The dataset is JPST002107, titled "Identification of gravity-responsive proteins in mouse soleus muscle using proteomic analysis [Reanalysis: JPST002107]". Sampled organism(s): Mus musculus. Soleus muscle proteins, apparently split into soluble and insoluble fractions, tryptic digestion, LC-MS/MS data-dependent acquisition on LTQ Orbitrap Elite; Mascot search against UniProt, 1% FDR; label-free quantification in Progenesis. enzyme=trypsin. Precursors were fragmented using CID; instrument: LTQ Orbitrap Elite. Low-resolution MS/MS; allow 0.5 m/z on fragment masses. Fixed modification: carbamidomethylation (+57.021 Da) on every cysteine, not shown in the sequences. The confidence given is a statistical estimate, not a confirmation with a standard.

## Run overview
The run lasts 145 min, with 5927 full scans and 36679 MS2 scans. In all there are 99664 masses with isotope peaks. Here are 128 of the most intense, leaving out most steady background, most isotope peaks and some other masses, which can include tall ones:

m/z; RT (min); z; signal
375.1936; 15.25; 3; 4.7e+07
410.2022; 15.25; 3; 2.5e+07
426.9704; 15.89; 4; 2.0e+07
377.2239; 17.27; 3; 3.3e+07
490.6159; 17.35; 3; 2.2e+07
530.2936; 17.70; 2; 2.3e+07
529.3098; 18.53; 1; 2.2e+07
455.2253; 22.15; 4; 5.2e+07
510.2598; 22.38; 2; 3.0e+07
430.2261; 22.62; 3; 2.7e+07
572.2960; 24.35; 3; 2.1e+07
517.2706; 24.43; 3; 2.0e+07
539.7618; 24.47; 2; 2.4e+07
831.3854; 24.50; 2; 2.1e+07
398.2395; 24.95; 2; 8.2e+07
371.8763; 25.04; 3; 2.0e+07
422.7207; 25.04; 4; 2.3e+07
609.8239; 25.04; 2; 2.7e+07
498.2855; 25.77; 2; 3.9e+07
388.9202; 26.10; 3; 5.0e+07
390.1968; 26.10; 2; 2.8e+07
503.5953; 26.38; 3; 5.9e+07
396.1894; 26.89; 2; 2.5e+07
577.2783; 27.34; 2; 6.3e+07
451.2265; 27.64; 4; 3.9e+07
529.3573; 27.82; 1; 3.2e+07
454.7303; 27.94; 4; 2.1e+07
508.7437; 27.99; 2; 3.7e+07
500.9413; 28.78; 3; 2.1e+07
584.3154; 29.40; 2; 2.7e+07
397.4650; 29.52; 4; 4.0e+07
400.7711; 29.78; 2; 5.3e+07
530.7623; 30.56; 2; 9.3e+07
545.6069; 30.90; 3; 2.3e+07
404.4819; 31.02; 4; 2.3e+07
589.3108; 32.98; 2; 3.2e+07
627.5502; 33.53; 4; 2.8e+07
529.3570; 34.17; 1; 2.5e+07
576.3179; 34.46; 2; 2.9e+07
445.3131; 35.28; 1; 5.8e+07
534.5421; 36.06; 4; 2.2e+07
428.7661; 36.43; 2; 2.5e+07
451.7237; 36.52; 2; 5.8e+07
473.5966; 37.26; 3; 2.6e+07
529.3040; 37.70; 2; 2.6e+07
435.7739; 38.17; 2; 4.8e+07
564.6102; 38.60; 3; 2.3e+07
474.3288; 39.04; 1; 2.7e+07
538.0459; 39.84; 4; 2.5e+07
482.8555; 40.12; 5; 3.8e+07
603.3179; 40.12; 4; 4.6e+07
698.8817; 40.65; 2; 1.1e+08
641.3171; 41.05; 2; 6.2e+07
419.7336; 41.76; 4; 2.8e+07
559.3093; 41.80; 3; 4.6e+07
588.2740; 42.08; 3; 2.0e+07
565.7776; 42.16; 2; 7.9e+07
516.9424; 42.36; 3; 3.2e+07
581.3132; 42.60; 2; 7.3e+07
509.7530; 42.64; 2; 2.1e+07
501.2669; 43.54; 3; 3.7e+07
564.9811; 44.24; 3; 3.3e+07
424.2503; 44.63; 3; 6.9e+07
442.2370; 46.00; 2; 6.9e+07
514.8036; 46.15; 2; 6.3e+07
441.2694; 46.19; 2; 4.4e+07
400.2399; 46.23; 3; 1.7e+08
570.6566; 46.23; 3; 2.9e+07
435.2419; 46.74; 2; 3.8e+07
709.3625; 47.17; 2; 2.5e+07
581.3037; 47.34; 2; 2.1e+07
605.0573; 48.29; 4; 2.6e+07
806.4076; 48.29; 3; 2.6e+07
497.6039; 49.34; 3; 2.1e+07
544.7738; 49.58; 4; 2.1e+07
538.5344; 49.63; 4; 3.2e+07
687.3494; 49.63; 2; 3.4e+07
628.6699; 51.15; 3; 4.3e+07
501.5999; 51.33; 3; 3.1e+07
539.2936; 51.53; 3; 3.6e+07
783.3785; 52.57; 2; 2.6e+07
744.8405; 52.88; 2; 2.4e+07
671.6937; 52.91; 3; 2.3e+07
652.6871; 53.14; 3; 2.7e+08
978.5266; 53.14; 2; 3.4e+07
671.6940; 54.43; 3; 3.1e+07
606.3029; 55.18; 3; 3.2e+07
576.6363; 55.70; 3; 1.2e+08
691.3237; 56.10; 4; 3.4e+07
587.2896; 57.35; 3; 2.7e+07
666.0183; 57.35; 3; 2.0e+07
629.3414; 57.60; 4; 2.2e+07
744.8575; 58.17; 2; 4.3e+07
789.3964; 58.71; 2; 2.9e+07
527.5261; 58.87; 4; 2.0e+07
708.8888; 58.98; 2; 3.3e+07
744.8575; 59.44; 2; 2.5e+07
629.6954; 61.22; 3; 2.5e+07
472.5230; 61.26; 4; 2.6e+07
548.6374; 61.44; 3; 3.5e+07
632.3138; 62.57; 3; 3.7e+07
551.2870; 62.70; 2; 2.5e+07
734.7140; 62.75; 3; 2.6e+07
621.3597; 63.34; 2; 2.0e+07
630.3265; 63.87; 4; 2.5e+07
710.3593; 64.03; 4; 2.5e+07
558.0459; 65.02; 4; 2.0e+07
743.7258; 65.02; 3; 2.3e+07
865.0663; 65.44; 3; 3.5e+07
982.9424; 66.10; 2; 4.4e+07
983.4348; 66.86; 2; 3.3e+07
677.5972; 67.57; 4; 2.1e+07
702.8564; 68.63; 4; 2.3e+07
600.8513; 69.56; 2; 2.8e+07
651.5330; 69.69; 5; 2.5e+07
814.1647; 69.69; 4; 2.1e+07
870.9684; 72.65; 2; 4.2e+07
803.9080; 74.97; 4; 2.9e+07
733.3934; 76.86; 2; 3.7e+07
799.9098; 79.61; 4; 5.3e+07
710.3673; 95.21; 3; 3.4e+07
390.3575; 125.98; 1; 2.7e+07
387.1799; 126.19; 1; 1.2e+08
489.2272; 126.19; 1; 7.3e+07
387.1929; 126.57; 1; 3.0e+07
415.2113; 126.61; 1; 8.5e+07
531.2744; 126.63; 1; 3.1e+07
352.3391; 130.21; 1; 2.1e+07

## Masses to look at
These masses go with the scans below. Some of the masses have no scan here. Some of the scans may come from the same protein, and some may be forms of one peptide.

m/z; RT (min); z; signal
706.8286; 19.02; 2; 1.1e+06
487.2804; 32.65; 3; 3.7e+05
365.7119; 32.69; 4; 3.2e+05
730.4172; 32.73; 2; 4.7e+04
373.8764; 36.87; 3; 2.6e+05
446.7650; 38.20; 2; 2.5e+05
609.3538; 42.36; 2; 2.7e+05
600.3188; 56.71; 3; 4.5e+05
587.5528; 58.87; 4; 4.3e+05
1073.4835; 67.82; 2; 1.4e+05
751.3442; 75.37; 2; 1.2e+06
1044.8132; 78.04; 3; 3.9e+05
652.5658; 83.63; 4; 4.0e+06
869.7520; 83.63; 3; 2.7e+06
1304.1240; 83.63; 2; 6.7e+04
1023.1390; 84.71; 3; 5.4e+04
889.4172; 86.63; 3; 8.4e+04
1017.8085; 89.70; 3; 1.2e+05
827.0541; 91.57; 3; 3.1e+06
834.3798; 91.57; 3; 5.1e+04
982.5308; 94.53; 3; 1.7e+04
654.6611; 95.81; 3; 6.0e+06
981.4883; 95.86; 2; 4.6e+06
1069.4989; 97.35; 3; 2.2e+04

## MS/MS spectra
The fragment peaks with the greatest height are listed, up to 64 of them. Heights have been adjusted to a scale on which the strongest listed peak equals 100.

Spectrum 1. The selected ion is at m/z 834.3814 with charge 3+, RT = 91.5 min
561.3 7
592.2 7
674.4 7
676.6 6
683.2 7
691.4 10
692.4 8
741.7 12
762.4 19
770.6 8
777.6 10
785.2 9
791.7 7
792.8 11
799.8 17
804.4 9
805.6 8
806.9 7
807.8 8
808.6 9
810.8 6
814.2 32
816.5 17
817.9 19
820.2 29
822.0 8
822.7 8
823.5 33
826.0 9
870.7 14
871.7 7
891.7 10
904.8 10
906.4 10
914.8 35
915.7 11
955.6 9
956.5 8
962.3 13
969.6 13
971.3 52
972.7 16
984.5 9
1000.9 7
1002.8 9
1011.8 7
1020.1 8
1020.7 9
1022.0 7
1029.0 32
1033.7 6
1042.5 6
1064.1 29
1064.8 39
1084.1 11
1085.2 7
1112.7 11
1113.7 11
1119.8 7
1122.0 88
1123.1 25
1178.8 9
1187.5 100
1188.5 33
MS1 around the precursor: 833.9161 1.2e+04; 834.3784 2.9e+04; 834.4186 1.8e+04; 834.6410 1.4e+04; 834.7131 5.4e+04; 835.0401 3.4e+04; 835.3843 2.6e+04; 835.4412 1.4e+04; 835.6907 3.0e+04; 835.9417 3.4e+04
Best match: KMDADLSQLQTEVEEAVQECR and a sodium ion in place of a proton (+21.982 Da), position not fixed by the fragments
Assignment confidence: probable
Marked peaks: y20++ (1187.5), y19++ (1122.0), y16++ (971.3), y15++ (914.8), y18++ (1064.1), y6 (762.4), b19++ (1084.1), y5 (691.4), b17++ (955.6), b9-H2O (984.5), y4 (592.2), y13++ (806.9), b5 (561.3), b6 (674.4)

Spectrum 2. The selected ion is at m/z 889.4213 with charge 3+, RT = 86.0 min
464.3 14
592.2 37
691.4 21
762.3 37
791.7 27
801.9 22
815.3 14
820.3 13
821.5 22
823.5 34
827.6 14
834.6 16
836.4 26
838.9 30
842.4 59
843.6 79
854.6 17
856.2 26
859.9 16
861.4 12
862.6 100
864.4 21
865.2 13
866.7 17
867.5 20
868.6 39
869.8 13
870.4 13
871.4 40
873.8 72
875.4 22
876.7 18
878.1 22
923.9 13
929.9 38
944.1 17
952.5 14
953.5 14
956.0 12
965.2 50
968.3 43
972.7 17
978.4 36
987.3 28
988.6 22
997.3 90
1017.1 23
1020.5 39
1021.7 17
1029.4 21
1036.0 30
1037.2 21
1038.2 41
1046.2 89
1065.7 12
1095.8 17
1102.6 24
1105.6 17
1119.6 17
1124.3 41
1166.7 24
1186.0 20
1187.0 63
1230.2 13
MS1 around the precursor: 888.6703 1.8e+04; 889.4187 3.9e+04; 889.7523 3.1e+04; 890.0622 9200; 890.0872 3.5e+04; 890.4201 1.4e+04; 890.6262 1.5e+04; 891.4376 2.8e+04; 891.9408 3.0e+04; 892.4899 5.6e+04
Best match: K[Carbamyl]KM[Oxidation]DADLSQLQTEVEEAVQECR
Assignment confidence: unlikely
Alternative assignments: KK[Carbamyl]M[Oxidation]DADLSQLQTEVEEAVQECR [unlikely]; [Carbamyl]-KKM[Oxidation]DADLSQLQTEVEEAVQECR [unlikely]
Marked peaks for the first candidate: b18++ (1038.2), y8 (1020.5), y4 (592.2), y6 (762.3), b20++ (1166.7), b17++ (988.6), y5 (691.4), y9 (1119.6), y8 isotope (1021.7), b16-H2O++ (944.1), y14++ (859.9), y3 (464.3), b7 (861.4)

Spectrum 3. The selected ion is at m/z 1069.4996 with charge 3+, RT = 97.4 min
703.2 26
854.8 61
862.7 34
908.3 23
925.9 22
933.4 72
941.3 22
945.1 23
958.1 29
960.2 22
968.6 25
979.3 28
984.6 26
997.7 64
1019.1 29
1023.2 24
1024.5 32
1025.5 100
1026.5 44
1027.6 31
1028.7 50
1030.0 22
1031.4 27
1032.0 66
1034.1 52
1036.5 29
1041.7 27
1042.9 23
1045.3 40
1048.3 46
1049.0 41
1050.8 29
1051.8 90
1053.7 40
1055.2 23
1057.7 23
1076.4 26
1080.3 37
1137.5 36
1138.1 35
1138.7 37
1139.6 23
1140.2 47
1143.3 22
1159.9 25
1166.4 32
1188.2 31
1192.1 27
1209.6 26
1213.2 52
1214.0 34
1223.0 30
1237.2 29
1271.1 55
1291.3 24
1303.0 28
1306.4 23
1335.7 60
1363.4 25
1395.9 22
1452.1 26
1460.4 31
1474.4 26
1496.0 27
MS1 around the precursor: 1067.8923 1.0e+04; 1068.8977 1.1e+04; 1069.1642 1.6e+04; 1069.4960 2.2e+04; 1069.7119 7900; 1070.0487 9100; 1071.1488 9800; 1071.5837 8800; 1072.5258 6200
Best match: DTGTYEDFVEGLRVFDKEGN[Deamidated]GTVMGAELR
Assignment confidence: probable
Marked peaks: y19++ (1025.5), b18++ (1051.8), y9 (933.4), y27+++ (997.7), y23++ (1271.1), y22++ (1213.2), y10 (1048.3), b19++ (1080.3), b20++ (1137.5), y16++ (862.7), b21++ (1166.4), b27++ (1460.4), y27++ (1496.0), y10-NH3 or y28+++ (1031.4), b26++ (1395.9)

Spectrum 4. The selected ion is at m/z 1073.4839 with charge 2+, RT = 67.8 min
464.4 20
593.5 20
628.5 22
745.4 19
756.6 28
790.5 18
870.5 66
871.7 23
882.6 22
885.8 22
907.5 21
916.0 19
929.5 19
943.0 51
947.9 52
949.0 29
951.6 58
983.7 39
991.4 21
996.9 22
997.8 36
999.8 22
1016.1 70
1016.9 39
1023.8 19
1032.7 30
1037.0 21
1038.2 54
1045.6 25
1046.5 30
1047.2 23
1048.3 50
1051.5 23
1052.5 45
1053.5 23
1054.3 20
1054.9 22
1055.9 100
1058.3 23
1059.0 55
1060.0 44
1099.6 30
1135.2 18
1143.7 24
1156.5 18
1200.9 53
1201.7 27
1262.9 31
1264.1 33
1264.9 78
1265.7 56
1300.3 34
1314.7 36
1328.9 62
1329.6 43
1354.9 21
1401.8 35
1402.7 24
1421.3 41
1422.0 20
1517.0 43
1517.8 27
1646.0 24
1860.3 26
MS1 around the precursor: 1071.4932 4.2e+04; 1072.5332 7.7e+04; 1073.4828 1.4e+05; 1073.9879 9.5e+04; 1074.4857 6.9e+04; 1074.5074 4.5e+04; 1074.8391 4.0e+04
Best match: LMAGQEDSNGCINYEAFVK
Assignment confidence: confident
Marked peaks: y7 (870.5), y17++ (951.6), y10 (1200.9), y13 (1517.0), y8 (983.7), y11 (1314.7), y12 (1401.8), y6 (756.6), y13 isotope (1517.8), y10 isotope (1201.7), y12 isotope (1402.7), y14 (1646.0), y9 (1143.7), y7 isotope (871.7), y4 (464.4), y5 (593.5), y16++ (916.0), b7 (745.4), b9-NH3 (929.5)

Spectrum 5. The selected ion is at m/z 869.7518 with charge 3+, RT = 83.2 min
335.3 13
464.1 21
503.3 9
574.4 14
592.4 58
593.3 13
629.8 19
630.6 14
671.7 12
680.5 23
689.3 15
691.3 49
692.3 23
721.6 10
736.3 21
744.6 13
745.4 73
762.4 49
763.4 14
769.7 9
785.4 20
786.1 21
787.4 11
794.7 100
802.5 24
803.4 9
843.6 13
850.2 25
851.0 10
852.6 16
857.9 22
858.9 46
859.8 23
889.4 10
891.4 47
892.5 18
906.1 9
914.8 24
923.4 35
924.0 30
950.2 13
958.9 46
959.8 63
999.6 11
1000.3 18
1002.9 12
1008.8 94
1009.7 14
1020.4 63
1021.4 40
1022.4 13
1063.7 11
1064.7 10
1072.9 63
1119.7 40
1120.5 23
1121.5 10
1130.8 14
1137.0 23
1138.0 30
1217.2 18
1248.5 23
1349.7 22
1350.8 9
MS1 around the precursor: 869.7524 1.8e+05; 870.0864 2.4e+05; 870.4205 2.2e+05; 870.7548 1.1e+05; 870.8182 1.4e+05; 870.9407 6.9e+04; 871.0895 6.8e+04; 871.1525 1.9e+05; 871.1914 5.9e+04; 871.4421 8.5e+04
Relative to scan 1, this peptide measures about 106.11 Da heavier. Shared peaks include that scan's y4, y5 and y6. Shifted by that mass, divided by the ion's charge: that scan's b17++ to 1008.8 (b18++ here), b19++ to 1137.0 (b20++ here).
Best match: KKMDADLSQLQTEVEEAVQECR
Assignment confidence: confident
Marked peaks: b14++ (794.7), b18++ (1008.8), y16++ (959.8), b19++ (1072.9), y8 (1020.4), y4 (592.4), y6 (762.4), y5 (691.3), y7 (891.4), b15++ (858.9), b17++ (958.9), y8 isotope (1021.4), y9 (1119.7), b16++ (923.4), b7 (802.5), y9 isotope (1120.5), y10 (1248.5), b12++ (680.5), b20++ (1137.0), y5 isotope (692.3), y11 (1349.7), y3 (464.1), b7-NH3 or b14-H2O++ (785.4), b11++ (629.8), y7 isotope (892.5), b21++ (1217.2), b6 (689.3), b5 (574.4), y6 isotope (763.4), y4 isotope (593.3), b17-H2O++ (950.2), b18-H2O++ or b9-H2O (999.6), b19-H2O++ (1063.7), b8 (889.4), y11 isotope (1350.8), b7 isotope (803.4), b4 (503.3)

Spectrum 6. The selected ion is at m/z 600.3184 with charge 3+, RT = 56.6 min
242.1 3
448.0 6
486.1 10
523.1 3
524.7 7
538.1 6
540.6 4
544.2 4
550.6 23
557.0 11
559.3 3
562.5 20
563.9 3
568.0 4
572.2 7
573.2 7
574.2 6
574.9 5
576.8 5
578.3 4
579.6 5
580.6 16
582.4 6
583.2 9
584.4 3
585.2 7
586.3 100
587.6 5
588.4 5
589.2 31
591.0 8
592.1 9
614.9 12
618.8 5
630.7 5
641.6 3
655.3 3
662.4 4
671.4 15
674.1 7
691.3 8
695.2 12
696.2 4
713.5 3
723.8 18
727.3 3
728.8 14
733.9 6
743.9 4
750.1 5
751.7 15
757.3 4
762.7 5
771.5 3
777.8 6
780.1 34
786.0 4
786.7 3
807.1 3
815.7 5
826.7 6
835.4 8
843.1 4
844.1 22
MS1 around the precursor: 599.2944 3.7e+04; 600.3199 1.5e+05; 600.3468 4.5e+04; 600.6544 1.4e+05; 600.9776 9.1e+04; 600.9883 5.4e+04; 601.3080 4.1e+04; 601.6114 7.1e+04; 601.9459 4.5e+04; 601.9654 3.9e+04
Best match: no reliable match

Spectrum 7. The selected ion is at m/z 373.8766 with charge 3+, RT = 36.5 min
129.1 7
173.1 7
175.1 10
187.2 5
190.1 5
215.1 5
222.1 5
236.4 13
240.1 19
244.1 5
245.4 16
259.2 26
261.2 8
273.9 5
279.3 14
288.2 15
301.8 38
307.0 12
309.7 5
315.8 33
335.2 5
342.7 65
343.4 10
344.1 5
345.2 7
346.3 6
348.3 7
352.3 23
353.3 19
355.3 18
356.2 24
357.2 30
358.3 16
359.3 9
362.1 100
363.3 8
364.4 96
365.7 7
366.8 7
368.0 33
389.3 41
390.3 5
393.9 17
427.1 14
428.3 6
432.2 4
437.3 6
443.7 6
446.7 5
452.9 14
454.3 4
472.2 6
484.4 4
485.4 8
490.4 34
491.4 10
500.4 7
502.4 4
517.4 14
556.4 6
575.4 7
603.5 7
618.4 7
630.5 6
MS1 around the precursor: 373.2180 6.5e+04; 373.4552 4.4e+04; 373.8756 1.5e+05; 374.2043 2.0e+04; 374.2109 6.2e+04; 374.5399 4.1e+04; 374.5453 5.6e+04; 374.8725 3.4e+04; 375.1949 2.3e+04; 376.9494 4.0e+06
Best match: EMQIKTTLR
Assignment confidence: confident
Marked peaks: y3 (389.3), y4 (490.4), b5++ (315.8), parent-H2O+++ (368.0), b6-H2O++ or y6-H2O++ (357.2), y2 (288.2), b5-H2O++ (307.0), y4 isotope (491.4), y1 (175.1), b2 (261.2), y5 (618.4), b5 (630.5), y3 isotope (390.3), b4 (502.4)

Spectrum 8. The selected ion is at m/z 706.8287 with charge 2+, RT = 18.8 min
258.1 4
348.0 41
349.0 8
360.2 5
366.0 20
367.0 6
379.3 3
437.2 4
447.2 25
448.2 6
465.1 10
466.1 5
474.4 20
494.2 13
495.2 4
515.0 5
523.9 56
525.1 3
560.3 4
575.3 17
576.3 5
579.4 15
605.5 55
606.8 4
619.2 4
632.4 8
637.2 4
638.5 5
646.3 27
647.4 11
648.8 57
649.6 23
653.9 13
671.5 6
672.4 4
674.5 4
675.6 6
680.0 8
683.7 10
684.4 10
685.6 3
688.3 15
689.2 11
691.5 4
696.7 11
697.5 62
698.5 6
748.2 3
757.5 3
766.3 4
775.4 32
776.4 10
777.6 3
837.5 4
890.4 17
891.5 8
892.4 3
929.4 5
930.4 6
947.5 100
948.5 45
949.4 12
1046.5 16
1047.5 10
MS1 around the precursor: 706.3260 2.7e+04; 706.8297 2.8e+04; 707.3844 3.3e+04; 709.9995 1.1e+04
Best match: no reliable match

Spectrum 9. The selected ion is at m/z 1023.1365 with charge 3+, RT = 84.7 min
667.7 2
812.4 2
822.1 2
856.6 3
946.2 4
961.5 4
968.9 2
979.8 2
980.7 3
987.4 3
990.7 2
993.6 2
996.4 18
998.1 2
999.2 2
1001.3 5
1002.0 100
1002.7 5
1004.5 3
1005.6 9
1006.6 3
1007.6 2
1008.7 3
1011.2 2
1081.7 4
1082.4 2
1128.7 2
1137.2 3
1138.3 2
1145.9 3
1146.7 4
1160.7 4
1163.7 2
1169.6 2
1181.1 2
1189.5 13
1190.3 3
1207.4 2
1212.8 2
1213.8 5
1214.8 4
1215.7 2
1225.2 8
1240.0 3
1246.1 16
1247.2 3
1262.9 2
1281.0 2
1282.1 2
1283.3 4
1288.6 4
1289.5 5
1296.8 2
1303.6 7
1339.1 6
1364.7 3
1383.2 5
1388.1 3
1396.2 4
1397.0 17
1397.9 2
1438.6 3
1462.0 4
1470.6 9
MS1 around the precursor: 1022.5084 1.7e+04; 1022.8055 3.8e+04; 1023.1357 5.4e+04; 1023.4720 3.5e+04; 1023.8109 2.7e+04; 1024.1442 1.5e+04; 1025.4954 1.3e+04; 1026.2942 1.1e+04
Best match: KM[Oxidation]DADLSQLQTEVEEAVQECRN[Deamidated]AEEK
Assignment confidence: possible
Alternative assignments: KM[Oxidation]DADLSQLQTEVEEAVQ[Deamidated]ECRNAEEK [unlikely]; KM[Oxidation]DADLSQ[Deamidated]LQTEVEEAVQECRNAEEK [unlikely]
Marked peaks for the first candidate: y24++ or b24++ (1397.0), y21++ (1246.1), y20++ (1189.5), y25++ (1470.6), y22++ (1303.6), y23++ (1339.1), y16++ (961.5), b22++ (1296.8)

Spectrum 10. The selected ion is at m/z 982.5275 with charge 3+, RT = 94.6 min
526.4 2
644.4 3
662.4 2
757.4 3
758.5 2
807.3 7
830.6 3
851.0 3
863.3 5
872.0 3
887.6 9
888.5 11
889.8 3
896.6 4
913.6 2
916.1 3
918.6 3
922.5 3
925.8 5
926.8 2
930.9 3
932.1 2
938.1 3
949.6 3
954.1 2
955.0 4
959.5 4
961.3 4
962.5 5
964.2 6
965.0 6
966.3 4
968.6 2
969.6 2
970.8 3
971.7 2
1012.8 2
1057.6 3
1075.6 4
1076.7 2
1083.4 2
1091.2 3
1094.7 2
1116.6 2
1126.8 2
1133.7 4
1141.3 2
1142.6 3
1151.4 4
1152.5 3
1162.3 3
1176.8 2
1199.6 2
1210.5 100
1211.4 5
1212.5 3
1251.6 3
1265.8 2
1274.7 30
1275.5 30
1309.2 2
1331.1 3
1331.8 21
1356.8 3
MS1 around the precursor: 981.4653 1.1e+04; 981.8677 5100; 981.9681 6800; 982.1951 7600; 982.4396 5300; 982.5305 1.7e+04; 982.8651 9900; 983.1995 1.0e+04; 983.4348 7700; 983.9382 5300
Best match: GLLIEPAAN[Deamidated]SYLLAERDLYLENPEIK
Assignment confidence: unlikely
Alternative assignments: GLLIEPAANSYLLAERDLYLEN[Deamidated]PEIK [unlikely]; GLLIEPAANSYLLAERDLYLENPEIK via the M+1 peak [unlikely]
Marked peaks for the first candidate: y21++ (1210.5), y22++ (1275.5), y23++ (1331.8), y23+++ (888.5), b13 (1356.8), y18++ (1091.2), b5 (526.4)

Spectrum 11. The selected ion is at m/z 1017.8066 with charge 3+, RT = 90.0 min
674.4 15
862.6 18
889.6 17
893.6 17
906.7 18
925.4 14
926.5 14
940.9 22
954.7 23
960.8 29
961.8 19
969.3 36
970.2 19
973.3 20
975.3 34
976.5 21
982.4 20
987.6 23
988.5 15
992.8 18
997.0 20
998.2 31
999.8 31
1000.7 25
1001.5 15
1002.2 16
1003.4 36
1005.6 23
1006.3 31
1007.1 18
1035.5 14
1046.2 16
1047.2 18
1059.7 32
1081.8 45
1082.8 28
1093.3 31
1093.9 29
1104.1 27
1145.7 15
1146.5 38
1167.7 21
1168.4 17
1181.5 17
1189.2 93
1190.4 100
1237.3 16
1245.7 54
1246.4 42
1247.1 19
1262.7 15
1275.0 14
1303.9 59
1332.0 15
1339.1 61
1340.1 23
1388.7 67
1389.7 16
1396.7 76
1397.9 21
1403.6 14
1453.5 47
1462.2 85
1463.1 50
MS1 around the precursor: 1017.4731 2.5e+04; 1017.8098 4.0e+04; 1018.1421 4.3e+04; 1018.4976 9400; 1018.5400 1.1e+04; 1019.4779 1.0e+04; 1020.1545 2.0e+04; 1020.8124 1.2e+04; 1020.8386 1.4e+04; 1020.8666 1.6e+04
Best match: KMDADLSQ[Deamidated]LQTEVEEAVQECRNAEEK
Assignment confidence: possible
Alternative assignments: KMDADLSQLQ[Deamidated]TEVEEAVQECRNAEEK [unlikely]; KMDADLSQLQTEVEEAVQECRNAEEK via the M+1 peak [unlikely]; KMDADLSQLQTEVEEAVQ[Deamidated]ECRNAEEK [unlikely]
Marked peaks for the first candidate: y25++ (1462.2), y24++ (1396.7), b24++ (1388.7), y23++ (1339.1), y22++ (1303.9), b25++ (1453.5), y18++ (1081.8), y21++ (1246.4), b9 (1003.4), y25+++ (975.3), y16++ (960.8), b6 (674.4), y8 (1035.5)

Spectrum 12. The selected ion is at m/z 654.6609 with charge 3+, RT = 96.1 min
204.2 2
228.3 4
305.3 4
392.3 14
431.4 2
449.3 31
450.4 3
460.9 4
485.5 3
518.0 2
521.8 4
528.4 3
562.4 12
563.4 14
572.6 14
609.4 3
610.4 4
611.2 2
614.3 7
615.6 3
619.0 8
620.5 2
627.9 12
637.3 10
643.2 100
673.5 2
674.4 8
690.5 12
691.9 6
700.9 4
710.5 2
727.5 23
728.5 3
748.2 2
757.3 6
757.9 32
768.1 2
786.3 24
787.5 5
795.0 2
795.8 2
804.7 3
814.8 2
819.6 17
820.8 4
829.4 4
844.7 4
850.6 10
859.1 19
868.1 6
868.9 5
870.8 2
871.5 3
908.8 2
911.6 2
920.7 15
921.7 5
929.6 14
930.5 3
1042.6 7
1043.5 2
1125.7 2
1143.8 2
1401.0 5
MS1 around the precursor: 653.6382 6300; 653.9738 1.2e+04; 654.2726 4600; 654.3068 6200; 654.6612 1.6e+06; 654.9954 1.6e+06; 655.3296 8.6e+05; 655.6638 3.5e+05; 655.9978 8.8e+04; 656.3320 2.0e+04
Best match: NLQEEISDLTEQLGSTGK
Assignment confidence: confident
Marked peaks: y5 (449.3), b14++ (786.3), b6 (727.5), y16-H2O++ (859.1), y8 (819.6), y9 (920.7), y4 (392.3), b8 (929.6), b10++ (572.6), b10-H2O++ (563.4), y6 (562.4), b11-H2O++ (627.9), y7 (690.5), b11++ (637.3), b9 (1042.6), b5 (614.3), y16++ (868.1), b12-H2O++ (691.9), y9 isotope (921.7), b12++ (700.9), b15++ (829.4), y8 isotope (820.8), y9++ (460.9), y3 (305.3), b9++ (521.8), b2 (228.3), y5 isotope (450.4), y12-H2O++ (609.4), b8 isotope (930.5), b6 isotope (728.5), y15-H2O++ (795.0), y2 (204.2), b10-H2O (1125.7), y7-NH3 (673.5), b9 isotope (1043.5)

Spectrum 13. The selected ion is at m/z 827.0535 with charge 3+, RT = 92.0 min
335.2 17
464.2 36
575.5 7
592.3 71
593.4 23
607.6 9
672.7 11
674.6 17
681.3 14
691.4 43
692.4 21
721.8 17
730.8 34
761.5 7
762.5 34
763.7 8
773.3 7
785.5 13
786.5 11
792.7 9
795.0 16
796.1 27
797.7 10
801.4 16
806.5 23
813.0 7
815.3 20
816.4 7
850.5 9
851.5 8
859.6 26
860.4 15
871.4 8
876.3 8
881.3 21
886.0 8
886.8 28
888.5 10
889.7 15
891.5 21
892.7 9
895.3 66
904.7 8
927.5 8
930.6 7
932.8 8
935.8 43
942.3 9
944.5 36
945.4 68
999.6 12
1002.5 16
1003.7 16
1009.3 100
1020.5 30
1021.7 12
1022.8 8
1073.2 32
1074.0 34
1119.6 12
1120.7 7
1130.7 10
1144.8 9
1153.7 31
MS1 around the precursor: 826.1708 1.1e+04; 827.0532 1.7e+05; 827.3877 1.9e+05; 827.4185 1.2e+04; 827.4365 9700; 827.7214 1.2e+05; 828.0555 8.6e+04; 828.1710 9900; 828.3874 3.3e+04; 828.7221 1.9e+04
Compared with scan 1, the neutral mass is about 21.98 Da lighter. Recurring here: that scan's y4, y5 and y6. Moved by the same mass, divided by the ion's charge: that scan's b17++ to 944.5, b19++ to 1073.2, y13++ to 796.1.
Best match: KMDADLSQLQTEVEEAVQECR
Assignment confidence: confident
Marked peaks: y4 (592.3), b16++ (895.3), y5 (691.4), y3 (464.2), b17++ (944.5), b13++ (730.8), y6 (762.5), b19++ (1073.2), y8 (1020.5), y13++ (796.1), b15++ (859.6), y4 isotope (593.4), y7 (891.5), y5 isotope (692.4), y2 (335.2), b9 (1002.5), b14++ (795.0), b18-H2O++ (999.6), y8 isotope (1021.7), y9 (1119.6), b10 (1130.7), b15-H2O++ (850.5), b11-H2O++ (607.6), b16-H2O++ (886.0), b8-H2O (871.4), y6 isotope (763.7), b7 (761.5), y9 isotope (1120.7)

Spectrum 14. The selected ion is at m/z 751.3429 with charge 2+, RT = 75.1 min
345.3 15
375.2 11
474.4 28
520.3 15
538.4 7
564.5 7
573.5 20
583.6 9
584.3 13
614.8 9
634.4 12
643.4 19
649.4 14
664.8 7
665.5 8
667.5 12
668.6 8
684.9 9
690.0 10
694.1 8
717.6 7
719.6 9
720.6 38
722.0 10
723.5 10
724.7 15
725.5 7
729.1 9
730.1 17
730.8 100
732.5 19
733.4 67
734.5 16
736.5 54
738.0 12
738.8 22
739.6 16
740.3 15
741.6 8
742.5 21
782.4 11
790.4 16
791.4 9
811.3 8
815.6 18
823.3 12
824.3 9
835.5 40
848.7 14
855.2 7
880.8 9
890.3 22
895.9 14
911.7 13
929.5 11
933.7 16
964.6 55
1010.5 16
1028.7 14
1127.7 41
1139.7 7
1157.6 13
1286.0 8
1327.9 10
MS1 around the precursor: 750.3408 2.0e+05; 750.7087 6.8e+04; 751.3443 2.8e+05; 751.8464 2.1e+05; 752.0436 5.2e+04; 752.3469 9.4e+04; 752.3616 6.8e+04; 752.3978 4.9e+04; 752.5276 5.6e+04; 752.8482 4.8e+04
Best match: DTGTYEDFVEGLR
Assignment confidence: confident
Marked peaks: y8 (964.6), y9 (1127.7), y7 (835.5), y6 (720.6), y4 (474.4), parent-H2O++ (742.5), y5 (573.5), y11++ (643.4), b9-H2O (1010.5), y3 (345.3), b5-H2O (520.3), b9 (1028.7), b6-H2O (649.4), b10 (1157.6), b6 (667.5), b7 (782.4), b4 (375.2), b8 (929.5), y12++ (694.1), y11 (1286.0), b10-H2O (1139.7), b5 (538.4), y9++ (564.5)

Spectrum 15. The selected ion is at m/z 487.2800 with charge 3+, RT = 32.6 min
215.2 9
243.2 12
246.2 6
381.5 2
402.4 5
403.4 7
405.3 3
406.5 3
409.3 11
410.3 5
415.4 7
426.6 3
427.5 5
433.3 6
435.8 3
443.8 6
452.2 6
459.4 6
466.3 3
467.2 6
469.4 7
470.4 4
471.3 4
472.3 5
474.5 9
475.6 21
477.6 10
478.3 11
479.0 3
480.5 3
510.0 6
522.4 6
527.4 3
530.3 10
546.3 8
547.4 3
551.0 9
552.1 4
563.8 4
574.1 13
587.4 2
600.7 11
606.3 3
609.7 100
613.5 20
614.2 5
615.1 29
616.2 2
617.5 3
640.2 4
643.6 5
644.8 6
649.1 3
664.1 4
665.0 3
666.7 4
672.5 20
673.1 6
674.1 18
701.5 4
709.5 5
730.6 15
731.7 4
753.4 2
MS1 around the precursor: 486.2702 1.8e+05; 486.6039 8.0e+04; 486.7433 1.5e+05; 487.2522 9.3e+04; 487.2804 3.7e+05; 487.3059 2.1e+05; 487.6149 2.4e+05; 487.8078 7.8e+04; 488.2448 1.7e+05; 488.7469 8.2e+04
Best match: IISIDTSSLRAAGR
Assignment confidence: confident
Marked peaks: b12++ (615.1), y13++ (674.1), y7 or b7 (730.6), y11++ (574.1), y5 (530.3), y2-NH3 (215.2), b4 (427.5)

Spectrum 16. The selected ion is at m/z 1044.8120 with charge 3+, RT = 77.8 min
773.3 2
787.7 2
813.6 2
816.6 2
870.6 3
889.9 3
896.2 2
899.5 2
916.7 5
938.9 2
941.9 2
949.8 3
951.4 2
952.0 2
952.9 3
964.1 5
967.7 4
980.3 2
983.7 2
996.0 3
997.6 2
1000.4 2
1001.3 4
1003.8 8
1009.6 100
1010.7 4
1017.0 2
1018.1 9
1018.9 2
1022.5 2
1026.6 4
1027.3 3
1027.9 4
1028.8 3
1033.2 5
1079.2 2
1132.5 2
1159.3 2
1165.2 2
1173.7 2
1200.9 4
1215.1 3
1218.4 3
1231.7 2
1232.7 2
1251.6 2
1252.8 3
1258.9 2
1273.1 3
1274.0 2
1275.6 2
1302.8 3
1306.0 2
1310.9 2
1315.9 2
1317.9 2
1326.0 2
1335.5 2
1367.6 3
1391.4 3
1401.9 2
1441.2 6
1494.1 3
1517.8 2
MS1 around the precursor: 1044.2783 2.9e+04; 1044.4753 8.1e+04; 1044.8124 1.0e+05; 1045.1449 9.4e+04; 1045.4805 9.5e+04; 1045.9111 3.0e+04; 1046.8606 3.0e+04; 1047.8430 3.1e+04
Best match: [Carbamyl]-LTEDEVEKLMAGQEDSNGCINYEAFVK
Assignment confidence: unlikely
Alternative assignments: LTEDEVEK[Carbamyl]LMAGQEDSNGCINYEAFVK [unlikely]
Marked peaks for the first candidate: y7 (870.6), b11 (1302.8), y8 (983.7)

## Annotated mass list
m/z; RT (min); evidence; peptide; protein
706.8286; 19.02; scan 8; not assigned; -
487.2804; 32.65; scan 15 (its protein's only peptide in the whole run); IISIDTSSLRAAGR; Ncoa1 (rests on one peptide)
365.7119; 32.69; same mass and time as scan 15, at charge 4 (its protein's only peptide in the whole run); IISIDTSSLRAAGR; Ncoa1 (rests on one peptide)
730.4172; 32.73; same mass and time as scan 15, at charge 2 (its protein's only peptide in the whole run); IISIDTSSLRAAGR; Ncoa1 (rests on one peptide)
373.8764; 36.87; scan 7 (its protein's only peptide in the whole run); EMQIKTTLR; Pol (or a close relative) (rests on one peptide)
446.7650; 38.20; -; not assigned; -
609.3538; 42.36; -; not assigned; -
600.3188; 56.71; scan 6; not assigned; -
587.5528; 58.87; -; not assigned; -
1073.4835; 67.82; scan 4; LMAGQEDSNGCINYEAFVK; Myl3
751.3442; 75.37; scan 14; DTGTYEDFVEGLR; Myl3
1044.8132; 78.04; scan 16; [Carbamyl]-LTEDEVEKLMAGQEDSNGCINYEAFVK (only a guess); Myl3, if the peptide is right
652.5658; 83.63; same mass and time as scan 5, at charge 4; KKMDADLSQLQTEVEEAVQECR; Myh7
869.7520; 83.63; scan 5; KKMDADLSQLQTEVEEAVQECR; Myh7
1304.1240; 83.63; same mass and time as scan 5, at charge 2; KKMDADLSQLQTEVEEAVQECR; Myh7
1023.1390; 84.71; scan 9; KM[Oxidation]DADLSQLQTEVEEAVQECRN[Deamidated]AEEK (site uncertain); Myh7
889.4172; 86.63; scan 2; K[Carbamyl]KM[Oxidation]DADLSQLQTEVEEAVQECR (only a guess); Myh7, if the peptide is right
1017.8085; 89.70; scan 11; KMDADLSQ[Deamidated]LQTEVEEAVQECRNAEEK (modification uncertain); Myh7
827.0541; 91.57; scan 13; KMDADLSQLQTEVEEAVQECR; Myh7
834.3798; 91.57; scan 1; KMDADLSQLQTEVEEAVQECR + a sodium ion in place of a proton (+21.982 Da) (site open); Myh7
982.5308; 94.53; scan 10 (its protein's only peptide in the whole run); GLLIEPAAN[Deamidated]SYLLAERDLYLENPEIK (only a guess); Tgm2, if the peptide is right (rests on one peptide)
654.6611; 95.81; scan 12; NLQEEISDLTEQLGSTGK; Myh7
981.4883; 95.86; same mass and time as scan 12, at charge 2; NLQEEISDLTEQLGSTGK; Myh7
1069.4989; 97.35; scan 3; DTGTYEDFVEGLRVFDKEGN[Deamidated]GTVMGAELR; Myl3

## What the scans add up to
- Scans 1, 5, 9, 11, 12 and 13: 4 peptides of Myosin-7 (Myh7, Q91Z83). These scans cover residues 1504-1521 and 1728-1754 of its 1935 residues. Scan 2 may belong here too.
- Scans 3, 4 and 14: 3 peptides of Myosin light chain 3 (Myl3, P09542). These scans cover residues 135-163 and 181-199 of its 204 residues. Scan 16 may belong here too.